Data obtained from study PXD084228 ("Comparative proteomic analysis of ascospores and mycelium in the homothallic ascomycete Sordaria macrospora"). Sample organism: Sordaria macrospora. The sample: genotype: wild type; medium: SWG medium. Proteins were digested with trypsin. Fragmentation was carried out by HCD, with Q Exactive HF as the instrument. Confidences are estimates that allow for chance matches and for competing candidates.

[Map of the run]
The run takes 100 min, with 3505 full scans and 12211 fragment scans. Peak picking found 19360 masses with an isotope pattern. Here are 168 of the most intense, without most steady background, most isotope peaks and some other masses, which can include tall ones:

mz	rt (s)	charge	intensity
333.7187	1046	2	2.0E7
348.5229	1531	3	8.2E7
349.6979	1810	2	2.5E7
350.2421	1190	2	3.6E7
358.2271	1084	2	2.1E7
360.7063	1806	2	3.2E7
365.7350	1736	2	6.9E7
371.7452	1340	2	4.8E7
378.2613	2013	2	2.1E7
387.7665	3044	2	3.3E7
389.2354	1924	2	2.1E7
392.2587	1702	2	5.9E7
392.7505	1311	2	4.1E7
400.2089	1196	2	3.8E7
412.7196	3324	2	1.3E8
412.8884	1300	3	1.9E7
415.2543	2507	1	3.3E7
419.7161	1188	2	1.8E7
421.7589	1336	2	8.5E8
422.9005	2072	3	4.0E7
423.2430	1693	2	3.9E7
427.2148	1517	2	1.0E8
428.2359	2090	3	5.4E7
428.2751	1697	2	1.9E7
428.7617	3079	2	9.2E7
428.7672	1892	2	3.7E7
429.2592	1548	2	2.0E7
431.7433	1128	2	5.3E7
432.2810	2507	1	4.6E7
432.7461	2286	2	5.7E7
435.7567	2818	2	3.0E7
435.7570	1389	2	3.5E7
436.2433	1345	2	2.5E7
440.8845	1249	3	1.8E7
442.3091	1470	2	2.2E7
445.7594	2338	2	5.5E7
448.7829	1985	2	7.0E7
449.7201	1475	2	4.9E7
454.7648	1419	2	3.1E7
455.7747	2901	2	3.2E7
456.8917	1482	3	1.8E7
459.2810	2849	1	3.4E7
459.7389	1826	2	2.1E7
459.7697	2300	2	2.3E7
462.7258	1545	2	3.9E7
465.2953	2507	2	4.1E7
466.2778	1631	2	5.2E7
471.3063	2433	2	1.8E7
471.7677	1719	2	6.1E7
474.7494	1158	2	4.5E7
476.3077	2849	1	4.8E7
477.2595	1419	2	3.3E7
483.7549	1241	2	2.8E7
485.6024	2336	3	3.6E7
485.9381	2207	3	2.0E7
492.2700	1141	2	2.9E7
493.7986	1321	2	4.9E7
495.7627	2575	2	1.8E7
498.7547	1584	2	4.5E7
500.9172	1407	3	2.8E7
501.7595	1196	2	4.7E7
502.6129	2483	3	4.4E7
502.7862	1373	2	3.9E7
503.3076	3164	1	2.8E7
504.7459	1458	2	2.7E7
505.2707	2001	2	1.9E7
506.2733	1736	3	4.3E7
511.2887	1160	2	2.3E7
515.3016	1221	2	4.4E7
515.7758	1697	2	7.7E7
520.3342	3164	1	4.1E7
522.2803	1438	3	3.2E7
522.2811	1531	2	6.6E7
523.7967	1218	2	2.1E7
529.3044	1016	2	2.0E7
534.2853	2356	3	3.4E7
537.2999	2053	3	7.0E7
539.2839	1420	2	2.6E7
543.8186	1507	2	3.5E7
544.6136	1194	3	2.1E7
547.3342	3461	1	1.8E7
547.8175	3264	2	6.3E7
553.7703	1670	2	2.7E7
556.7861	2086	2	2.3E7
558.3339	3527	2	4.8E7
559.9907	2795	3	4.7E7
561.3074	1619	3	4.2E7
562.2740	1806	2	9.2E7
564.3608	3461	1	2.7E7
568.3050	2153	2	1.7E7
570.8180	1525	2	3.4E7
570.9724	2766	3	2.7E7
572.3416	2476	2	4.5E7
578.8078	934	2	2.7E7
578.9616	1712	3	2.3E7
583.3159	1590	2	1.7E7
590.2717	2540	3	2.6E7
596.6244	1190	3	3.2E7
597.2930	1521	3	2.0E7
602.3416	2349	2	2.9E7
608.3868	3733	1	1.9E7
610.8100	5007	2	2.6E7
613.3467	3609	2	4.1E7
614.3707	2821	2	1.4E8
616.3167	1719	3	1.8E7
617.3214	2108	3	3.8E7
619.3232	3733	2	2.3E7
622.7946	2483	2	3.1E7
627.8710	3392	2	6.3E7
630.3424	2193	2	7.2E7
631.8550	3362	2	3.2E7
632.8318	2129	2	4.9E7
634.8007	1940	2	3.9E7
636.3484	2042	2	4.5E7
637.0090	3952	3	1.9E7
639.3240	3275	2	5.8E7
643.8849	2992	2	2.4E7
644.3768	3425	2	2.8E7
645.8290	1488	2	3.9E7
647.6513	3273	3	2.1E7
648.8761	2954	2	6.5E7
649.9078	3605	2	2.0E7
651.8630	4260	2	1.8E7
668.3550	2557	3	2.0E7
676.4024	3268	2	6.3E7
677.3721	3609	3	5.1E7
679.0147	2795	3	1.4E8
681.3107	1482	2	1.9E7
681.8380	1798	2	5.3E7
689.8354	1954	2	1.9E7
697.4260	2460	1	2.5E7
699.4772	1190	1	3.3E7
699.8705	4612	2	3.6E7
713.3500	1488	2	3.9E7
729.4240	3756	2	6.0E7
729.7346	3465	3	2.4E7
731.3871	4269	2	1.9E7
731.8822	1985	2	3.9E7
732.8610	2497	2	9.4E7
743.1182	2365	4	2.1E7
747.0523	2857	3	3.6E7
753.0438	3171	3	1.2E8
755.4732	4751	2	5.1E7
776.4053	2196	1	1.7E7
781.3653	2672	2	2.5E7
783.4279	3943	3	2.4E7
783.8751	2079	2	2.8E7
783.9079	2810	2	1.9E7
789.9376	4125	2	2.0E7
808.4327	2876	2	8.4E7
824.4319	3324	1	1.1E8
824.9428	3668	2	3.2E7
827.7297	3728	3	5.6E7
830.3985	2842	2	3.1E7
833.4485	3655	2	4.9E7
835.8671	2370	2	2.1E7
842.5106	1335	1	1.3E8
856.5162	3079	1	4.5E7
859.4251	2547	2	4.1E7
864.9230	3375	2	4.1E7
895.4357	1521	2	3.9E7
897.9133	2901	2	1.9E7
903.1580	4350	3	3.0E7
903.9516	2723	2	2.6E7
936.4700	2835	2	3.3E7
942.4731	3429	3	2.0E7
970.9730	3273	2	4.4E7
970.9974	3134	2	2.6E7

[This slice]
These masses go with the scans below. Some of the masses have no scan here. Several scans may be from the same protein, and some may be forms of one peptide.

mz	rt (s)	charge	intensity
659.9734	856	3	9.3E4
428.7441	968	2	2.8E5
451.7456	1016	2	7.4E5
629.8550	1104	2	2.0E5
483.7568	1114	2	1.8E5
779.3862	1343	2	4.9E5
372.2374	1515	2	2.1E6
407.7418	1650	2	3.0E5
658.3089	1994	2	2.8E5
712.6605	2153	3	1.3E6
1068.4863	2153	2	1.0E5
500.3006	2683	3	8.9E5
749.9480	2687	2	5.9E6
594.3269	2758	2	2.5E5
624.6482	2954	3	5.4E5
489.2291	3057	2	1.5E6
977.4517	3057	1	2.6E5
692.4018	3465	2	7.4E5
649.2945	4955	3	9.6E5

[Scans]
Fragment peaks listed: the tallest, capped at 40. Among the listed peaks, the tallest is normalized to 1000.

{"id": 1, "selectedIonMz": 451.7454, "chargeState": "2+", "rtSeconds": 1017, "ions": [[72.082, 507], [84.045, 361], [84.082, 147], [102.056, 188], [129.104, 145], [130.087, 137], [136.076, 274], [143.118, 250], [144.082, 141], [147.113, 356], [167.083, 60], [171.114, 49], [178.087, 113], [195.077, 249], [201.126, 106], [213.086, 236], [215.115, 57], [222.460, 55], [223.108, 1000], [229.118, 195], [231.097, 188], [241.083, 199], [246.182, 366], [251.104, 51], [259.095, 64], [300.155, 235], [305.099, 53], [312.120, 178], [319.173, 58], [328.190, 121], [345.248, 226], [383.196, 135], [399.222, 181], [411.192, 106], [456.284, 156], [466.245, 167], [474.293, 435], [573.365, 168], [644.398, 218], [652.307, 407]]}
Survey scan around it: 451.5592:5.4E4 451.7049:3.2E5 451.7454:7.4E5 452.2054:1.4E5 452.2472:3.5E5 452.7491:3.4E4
Labelled peaks:
y1+	147.113
y2+	246.182
y3+	345.248
y4+	474.293
y5+	573.365
y6+	644.398
b2+	259.095
y1-H2O+	129.104
y1-NH3+	130.087
y4-H2O+	456.284
b2-H2O+	241.083
b3-H2O+	312.120
b4-H2O+	411.192
a1+	102.056
a2+	231.097
int(AV-CO)	143.118
int(AV)	171.114
int(VE-CO)	201.126
int(VE)	229.118
int(EAV)	300.155
int(VEV)	328.190
int(AVEV)	399.222
Imm-V	72.082
Imm-E-H2O	84.045
Imm-K-NH3	84.082
Candidate: EEAVEVVK, 99%
Source protein: Proteasome subunit beta (SMACR_00313, A0A8S9A878)

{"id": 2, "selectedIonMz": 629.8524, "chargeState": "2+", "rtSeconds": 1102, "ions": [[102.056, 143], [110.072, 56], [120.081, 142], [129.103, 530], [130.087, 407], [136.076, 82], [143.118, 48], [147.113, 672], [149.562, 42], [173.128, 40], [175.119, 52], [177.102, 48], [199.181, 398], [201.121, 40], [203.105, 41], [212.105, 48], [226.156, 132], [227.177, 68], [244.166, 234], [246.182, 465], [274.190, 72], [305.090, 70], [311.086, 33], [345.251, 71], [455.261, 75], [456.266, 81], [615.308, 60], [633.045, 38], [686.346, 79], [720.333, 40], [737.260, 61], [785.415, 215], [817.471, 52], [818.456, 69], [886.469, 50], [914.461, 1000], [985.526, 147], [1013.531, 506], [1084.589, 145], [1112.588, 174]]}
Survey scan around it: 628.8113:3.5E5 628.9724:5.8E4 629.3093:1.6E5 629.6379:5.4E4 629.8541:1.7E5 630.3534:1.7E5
Relative to scan 1, the neutral mass is about 356.21 Da heavier. Recurring here: that scan's y1+, y2+ and y3+. Shifted by that mass: that scan's b2+ to 615.308 (b5+ here).
Labelled peaks:
y1+	147.113
y2+	246.182
y3+	345.251
b2+	201.121
b5+	615.308
b6+	686.346
b7+	785.415
b8+	914.461
b9+	1013.531
b10+	1112.588
y1-H2O+	129.103
y1-NH3+	130.087
a2+	173.128
a8+	886.469
a9+	985.526
Imm-E	102.056
Candidate: LSREEAVEVVK, 99%
Source protein: Proteasome subunit beta (SMACR_00313, A0A8S9A878)

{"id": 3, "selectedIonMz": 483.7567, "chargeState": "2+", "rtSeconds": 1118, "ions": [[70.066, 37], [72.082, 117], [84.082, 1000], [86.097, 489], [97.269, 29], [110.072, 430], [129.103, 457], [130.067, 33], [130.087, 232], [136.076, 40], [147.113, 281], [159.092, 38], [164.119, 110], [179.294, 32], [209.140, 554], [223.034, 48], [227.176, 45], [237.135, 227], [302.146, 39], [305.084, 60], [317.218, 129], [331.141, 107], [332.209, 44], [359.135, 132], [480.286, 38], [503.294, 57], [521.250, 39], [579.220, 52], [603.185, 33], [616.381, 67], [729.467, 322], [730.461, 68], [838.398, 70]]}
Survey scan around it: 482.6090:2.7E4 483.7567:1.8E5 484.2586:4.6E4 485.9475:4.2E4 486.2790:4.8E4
Labelled peaks: nothing assigned
Candidate: none found

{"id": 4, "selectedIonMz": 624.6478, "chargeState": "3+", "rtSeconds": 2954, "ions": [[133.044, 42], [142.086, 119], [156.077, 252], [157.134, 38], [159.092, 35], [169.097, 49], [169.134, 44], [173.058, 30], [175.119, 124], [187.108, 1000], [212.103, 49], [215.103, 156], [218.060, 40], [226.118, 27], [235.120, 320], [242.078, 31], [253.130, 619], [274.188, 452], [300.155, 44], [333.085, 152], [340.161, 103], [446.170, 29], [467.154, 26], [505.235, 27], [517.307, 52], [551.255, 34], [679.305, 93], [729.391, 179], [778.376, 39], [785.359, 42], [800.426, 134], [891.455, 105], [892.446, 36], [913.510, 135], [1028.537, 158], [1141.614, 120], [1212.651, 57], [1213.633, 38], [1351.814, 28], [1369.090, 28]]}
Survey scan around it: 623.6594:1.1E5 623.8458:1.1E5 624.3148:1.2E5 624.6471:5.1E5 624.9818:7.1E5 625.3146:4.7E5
Labelled peaks:
y1+	175.119
y2+	274.188
y4+	517.307
y6+	729.391
y7+	800.426
y8+	913.510
y9+	1028.537
y10+	1141.614
y11+	1212.651
b2+	215.103
a2+	187.108
int(AP)	169.097
int(GC(cam))	218.060
int(ALD)	300.155
int(DGC(cam))	333.085
int(DGC(cam)L)	446.170
Imm-C(cam)	133.044
Candidate: DVDGC(cam)LALDLAPDKDVR, 99%
Source protein: Uncharacterized protein (SMACR_00483, A0A8S8ZWY2)

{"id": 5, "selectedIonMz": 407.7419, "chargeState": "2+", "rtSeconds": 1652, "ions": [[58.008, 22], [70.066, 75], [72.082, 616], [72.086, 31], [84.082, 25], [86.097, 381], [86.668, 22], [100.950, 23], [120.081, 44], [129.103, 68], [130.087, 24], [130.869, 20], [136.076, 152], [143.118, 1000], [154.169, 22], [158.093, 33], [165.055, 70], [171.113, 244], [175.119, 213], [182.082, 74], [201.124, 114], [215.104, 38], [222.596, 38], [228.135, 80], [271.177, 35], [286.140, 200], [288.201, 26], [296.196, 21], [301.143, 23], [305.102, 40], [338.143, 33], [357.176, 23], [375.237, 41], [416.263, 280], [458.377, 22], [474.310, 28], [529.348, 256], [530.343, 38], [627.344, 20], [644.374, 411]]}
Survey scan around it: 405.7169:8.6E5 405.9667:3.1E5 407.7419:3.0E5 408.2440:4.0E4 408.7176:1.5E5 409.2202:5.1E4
Labelled peaks:
y1+	175.119
y2+	288.201
y4+	416.263
y5+	529.348
y6+	644.374
b2+	171.113
b3+	286.140
y1-NH3+	158.093
y2-NH3+	271.177
y6-NH3+	627.344
a2+	143.118
int(VD)	215.104
int(DLGA)	357.176
Imm-V	72.082
Imm-L/I	86.097
Candidate: AVDLGALR, 95%
Source protein: Amidohydrolase-related domain-containing protein (SMACR_07409, A0A8S8ZNG3)

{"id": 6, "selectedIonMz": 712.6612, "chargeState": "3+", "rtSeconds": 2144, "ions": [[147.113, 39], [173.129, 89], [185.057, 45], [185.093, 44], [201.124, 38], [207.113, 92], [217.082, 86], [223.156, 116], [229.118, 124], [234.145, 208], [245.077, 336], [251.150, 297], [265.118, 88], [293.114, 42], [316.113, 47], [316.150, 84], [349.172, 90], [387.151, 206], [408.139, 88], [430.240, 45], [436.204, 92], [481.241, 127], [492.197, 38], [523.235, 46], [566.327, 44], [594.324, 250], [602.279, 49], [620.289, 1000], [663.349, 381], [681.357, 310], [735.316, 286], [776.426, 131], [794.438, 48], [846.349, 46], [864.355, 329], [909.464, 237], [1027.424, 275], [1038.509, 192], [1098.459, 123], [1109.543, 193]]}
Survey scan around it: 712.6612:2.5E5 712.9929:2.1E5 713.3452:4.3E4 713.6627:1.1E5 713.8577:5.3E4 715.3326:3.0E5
Labelled peaks:
y1+	147.113
y2+	234.145
y3+	349.172
y4+	436.204
y5+	523.235
y6+	620.289
y7+	735.316
y8+	864.355
y9+	1027.424
y10+	1098.459
b2+	251.150
b4+	481.241
b5+	594.324
b6+	681.357
b7+	794.438
b8+	909.464
b9+	1038.509
b10+	1109.543
y6-H2O+	602.279
y8-H2O+	846.349
b6-H2O+	663.349
b7-H2O+	776.426
a2+	223.156
a5+	566.327
int(LS-CO)	173.129
int(PS)	185.093
int(LS)	201.124
int(DE-CO)	217.082
int(ID)	229.118
int(DE)	245.077
int(YE-CO)	265.118
int(YE)	293.114
int(DEA)	316.113
int(SID)	316.150
int(DPSS)	387.151
int(YED)	408.139
Candidate: HLTELSIDEAYEDPSSDSK, 99%
Source protein: Proteasome subunit beta (SMACR_00313, A0A8S9A878)

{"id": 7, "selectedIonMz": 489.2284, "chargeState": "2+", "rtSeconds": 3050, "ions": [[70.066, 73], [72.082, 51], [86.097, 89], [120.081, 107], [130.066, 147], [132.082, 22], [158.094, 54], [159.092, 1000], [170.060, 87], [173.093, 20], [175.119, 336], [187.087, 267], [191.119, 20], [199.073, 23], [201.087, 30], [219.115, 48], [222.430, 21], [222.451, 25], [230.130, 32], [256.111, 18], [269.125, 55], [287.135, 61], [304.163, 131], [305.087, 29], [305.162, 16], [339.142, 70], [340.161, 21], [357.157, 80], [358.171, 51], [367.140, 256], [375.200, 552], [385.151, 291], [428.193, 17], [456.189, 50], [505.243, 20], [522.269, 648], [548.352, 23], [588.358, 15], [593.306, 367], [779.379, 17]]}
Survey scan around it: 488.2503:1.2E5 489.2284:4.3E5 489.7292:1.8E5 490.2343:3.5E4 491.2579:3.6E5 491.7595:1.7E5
Labelled peaks:
y1+	175.119
y2+	304.163
y3+	375.200
y4+	522.269
y5+	593.306
y6+	779.379
b2+	199.073
b3+	385.151
b4+	456.189
y1-NH3+	158.094
y2-NH3+	287.135
y3-NH3+	358.171
y4-NH3+	505.243
b3-H2O+	367.140
a3+	357.157
a4+	428.193
int(AE-CO)	173.093
int(AF-CO)	191.119
int(AE)	201.087
int(AF)	219.115
Imm-F	120.081
Imm-W	159.092
Candidate: (pyro)-QSWAFAER, 99%
Source protein: Proteasome subunit beta (SMACR_00313, A0A8S9A878)

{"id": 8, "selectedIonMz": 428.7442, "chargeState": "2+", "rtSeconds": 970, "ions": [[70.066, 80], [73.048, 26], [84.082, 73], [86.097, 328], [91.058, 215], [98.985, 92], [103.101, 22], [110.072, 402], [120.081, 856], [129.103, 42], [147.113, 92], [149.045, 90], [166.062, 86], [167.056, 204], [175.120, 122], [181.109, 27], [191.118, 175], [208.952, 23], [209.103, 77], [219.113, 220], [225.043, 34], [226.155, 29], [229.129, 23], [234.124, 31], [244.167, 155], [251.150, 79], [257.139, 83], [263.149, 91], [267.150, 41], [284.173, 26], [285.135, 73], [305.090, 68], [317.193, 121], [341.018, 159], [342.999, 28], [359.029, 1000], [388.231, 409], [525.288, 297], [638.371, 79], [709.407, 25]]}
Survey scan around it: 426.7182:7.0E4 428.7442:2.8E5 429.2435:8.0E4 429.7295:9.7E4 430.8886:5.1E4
Labelled peaks:
y1+	175.120
y3+	317.193
y4+	388.231
y5+	525.288
y5++	263.149
y6+	638.371
y7+	709.407
b2+	219.113
y2-NH3+	229.129
a2+	191.118
int(HA-CO)	181.109
int(HA)	209.103
int(IH)	251.150
Imm-L/I	86.097
Imm-H	110.072
Imm-F	120.081
Candidate: FAIHAAAR, 99%
Source protein: Uncharacterized protein (SMACR_00483, A0A8S8ZWY2)

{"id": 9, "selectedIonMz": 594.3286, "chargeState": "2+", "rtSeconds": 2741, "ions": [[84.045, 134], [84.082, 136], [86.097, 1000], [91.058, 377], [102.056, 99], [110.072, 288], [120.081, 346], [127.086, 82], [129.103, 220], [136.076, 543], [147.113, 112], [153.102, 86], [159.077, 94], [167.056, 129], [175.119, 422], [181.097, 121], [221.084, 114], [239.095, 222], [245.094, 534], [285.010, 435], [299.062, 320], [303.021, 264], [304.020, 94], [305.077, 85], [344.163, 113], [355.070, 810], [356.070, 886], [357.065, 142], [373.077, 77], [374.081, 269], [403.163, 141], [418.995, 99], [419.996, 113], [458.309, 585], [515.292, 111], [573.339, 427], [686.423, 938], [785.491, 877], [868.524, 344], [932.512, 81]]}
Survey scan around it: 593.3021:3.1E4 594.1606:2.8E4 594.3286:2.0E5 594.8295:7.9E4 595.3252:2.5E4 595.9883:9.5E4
Labelled peaks:
y1+	175.119
y4+	458.309
y5+	573.339
y6+	686.423
y7+	785.491
y8+	932.512
y9++	515.292
b2+	159.077
b4+	403.163
y8-CH4SO+	868.524
int(PM(ox)V)	344.163
Imm-L/I	86.097
Candidate: TGPM(ox)VLDALVR, 99%
Source protein: Succinate dehydrogenase [ubiquinone] iron-sulfur subunit, mitochondrial (SMACR_00236, A0A8S9A4C7)

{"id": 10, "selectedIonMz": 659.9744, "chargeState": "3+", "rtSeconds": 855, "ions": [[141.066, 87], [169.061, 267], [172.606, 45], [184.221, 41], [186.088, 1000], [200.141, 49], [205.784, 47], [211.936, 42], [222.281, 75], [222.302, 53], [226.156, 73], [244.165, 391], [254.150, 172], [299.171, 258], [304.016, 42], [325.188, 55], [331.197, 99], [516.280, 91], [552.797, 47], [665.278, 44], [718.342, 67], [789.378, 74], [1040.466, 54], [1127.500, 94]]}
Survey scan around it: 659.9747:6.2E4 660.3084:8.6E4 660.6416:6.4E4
Labelled peaks:
y2+	244.165
y3+	331.197
y5+	516.280
y7+	718.342
y8+	789.378
y10+	1040.466
y11+	1127.500
b2+	186.088
b3+	299.171
y2-H2O+	226.156
b2-NH3+	169.061
Candidate: ANLADGATHSNHASDGQSPK, 90%
Source protein: Succinate dehydrogenase [ubiquinone] iron-sulfur subunit, mitochondrial (SMACR_00236, A0A8S9A4C7)

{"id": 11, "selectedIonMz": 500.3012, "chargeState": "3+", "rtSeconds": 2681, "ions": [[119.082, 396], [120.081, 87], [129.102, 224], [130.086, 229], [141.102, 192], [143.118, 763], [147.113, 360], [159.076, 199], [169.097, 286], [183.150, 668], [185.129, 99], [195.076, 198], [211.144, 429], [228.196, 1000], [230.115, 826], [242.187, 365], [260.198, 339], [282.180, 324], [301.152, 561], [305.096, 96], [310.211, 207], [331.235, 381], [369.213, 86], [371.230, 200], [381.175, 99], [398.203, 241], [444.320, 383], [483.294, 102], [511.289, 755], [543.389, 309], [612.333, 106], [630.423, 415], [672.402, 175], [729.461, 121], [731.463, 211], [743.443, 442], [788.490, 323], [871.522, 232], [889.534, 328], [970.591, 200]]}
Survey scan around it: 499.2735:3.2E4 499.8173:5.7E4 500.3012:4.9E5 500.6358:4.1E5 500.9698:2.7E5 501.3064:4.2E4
Labelled peaks:
y1+	147.113
y2+	260.198
y3+	331.235
y4+	444.320
y5+	543.389
y6+	630.423
y7+	731.463
y8+	788.490
y9+	889.534
b2+	230.115
b3+	301.152
b4+	398.203
b5+	511.289
y1-H2O+	129.102
y1-NH3+	130.086
y2-H2O+	242.187
y9-H2O+	871.522
y10-H2O+	970.591
b4-NH3+	381.175
a5+	483.294
int(AP-CO)	141.102
int(TG)	159.076
int(AP)	169.097
int(PI-CO)	183.150
int(IA)	185.129
int(PI)	211.144
int(API)	282.180
int(PIV)	310.211
int(IVTG)	371.230
Candidate: TQAPIVTGTSVIAIK, 99%
Source protein: Proteasome subunit beta (SMACR_00313, A0A8S9A878)

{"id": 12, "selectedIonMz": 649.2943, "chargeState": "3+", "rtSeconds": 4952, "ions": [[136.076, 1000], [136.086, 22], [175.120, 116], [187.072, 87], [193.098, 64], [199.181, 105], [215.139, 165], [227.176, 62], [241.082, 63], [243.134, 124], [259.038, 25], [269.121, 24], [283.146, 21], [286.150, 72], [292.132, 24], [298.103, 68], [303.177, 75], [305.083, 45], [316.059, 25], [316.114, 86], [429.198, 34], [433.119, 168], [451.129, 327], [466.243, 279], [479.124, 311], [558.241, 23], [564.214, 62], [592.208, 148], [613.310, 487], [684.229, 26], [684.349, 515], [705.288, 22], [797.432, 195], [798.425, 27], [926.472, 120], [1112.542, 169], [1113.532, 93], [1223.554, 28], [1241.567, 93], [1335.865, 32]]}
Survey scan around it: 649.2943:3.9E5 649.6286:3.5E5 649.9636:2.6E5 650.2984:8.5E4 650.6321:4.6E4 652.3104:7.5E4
Labelled peaks:
y1+	175.120
y2+	303.177
y3+	466.243
y4+	613.310
y5+	684.349
y6+	797.432
y7+	926.472
y9+	1112.542
y10+	1241.567
b2+	259.038
b3+	316.059
b4+	479.124
b5+	592.208
b6+	705.288
y2-NH3+	286.150
y10-H2O+	1223.554
a4+	451.129
a5+	564.214
int(EG)	187.072
int(IL-CO)	199.181
int(LE-CO)	215.139
int(IL)	227.176
int(LE)	243.134
int(YQ)	292.132
int(EGE-H2O)	298.103
int(EGE)	316.114
int(LEGE)	429.198
Imm-Y	136.076
Candidate: C(pyrocam)DGYILEGEELAFYQR, 75%
Source protein: 40S ribosomal protein S8 (SMACR_06264, A0A8S8ZEW7), if the peptide is right

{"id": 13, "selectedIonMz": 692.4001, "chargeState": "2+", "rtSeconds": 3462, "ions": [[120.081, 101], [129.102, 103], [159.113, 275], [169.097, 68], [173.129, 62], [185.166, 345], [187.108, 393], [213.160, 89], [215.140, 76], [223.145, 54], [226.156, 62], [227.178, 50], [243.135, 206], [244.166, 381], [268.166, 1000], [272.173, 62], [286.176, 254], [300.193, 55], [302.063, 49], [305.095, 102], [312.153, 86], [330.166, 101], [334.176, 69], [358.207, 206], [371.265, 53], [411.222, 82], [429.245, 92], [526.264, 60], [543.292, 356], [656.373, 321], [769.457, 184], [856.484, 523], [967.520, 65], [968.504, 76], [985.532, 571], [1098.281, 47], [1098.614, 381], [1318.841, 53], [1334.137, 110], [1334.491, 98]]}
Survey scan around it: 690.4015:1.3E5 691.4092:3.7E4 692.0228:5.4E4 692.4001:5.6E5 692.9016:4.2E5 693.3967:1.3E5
Labelled peaks:
y2+	244.166
y3+	358.207
y4+	429.245
y5+	543.292
y6+	656.373
y7+	769.457
y8+	856.484
y9+	985.532
y10+	1098.614
b2+	187.108
b3+	286.176
y1-H2O+	129.102
y2-H2O+	226.156
y5-NH3+	526.264
y9-H2O+	967.520
y9-NH3+	968.504
b2-H2O+	169.097
b3-H2O+	268.166
a2+	159.113
int(VI-CO)	185.166
int(VI)	213.160
int(IE-CO)	215.140
int(LL)	227.178
int(IE)	243.135
int(SVI)	300.193
int(IES-H2O)	312.153
int(IES)	330.166
Candidate: VSVIESLLNANPK, 99%
Source protein: Uncharacterized protein (SMACR_00483, A0A8S8ZWY2)

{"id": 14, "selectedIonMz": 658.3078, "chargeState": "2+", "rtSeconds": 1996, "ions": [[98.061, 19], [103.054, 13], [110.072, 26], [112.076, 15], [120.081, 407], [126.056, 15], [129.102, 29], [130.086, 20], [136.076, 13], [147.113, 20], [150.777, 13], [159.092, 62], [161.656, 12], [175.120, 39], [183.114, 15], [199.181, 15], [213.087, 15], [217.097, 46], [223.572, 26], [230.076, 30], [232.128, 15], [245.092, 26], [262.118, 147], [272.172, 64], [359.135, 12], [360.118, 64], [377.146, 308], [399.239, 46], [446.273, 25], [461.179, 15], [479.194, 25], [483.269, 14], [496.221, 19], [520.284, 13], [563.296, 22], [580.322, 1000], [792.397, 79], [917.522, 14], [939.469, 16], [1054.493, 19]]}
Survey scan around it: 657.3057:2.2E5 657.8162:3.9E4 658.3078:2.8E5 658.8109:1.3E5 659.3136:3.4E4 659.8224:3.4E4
Labelled peaks:
y1+	175.120
y2+	272.172
y4+	483.269
y5+	580.322
y7+	792.397
y8+	939.469
y9+	1054.493
b2+	262.118
b3+	377.146
y5-NH3+	563.296
b2-NH3+	245.092
b3-H2O+	359.135
b3-NH3+	360.118
int(PD)	213.087
int(ND)	230.076
Imm-F	120.081
Candidate: FNDFPDPPNPR, 99%
Source protein: Mediator of RNA polymerase II transcription subunit 18 (MED18, A0A8S8ZHE7)

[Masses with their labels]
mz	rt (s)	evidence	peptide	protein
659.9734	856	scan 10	ANLADGATHSNHASDGQSPK	Succinate dehydrogenase [ubiquinone] iron-sulfur subunit, mitochondrial (A0A8S9A4C7)
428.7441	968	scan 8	FAIHAAAR	Uncharacterized protein (A0A8S8ZWY2)
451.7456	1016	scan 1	EEAVEVVK	Proteasome subunit beta (A0A8S9A878)
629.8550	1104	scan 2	LSREEAVEVVK	Proteasome subunit beta (A0A8S9A878)
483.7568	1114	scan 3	unlabelled	-
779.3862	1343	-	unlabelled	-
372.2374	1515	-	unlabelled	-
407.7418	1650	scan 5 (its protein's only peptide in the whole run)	AVDLGALR	Amidohydrolase-related domain-containing protein (A0A8S8ZNG3) (rests on one peptide)
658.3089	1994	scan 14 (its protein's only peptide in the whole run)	FNDFPDPPNPR	MED18 (rests on one peptide)
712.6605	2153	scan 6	HLTELSIDEAYEDPSSDSK	Proteasome subunit beta (A0A8S9A878)
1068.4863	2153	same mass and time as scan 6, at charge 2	HLTELSIDEAYEDPSSDSK	Proteasome subunit beta (A0A8S9A878)
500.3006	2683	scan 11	TQAPIVTGTSVIAIK	Proteasome subunit beta (A0A8S9A878)
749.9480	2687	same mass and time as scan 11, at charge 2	TQAPIVTGTSVIAIK	Proteasome subunit beta (A0A8S9A878)
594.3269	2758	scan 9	TGPM(ox)VLDALVR	Succinate dehydrogenase [ubiquinone] iron-sulfur subunit, mitochondrial (A0A8S9A4C7)
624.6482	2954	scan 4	DVDGC(cam)LALDLAPDKDVR	Uncharacterized protein (A0A8S8ZWY2)
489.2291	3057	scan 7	(pyro)-QSWAFAER	Proteasome subunit beta (A0A8S9A878)
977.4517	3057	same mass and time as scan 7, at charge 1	(pyro)-QSWAFAER	Proteasome subunit beta (A0A8S9A878)
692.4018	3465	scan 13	VSVIESLLNANPK	Uncharacterized protein (A0A8S8ZWY2)
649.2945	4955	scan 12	C(pyrocam)DGYILEGEELAFYQR (uncertain)	40S ribosomal protein S8 (A0A8S8ZEW7), if the peptide is right

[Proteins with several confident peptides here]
- Scans 1, 2, 6, 7 and 11: 5 peptides of Proteasome subunit beta (SMACR_00313, A0A8S9A878). These scans cover residues 33-47, 98-116, 201-211 and 249-256 of its 265 residues.
- Scans 4, 8 and 13: 3 peptides of Uncharacterized protein (SMACR_00483, A0A8S8ZWY2). These scans cover residues 6-13, 17-29 and 209-225 of its 239 residues.
- Scans 9 and 10: 2 peptides of Succinate dehydrogenase [ubiquinone] iron-sulfur subunit, mitochondrial (SMACR_00236, A0A8S9A4C7). These scans cover residues 30-49 and 79-89 of its 282 residues.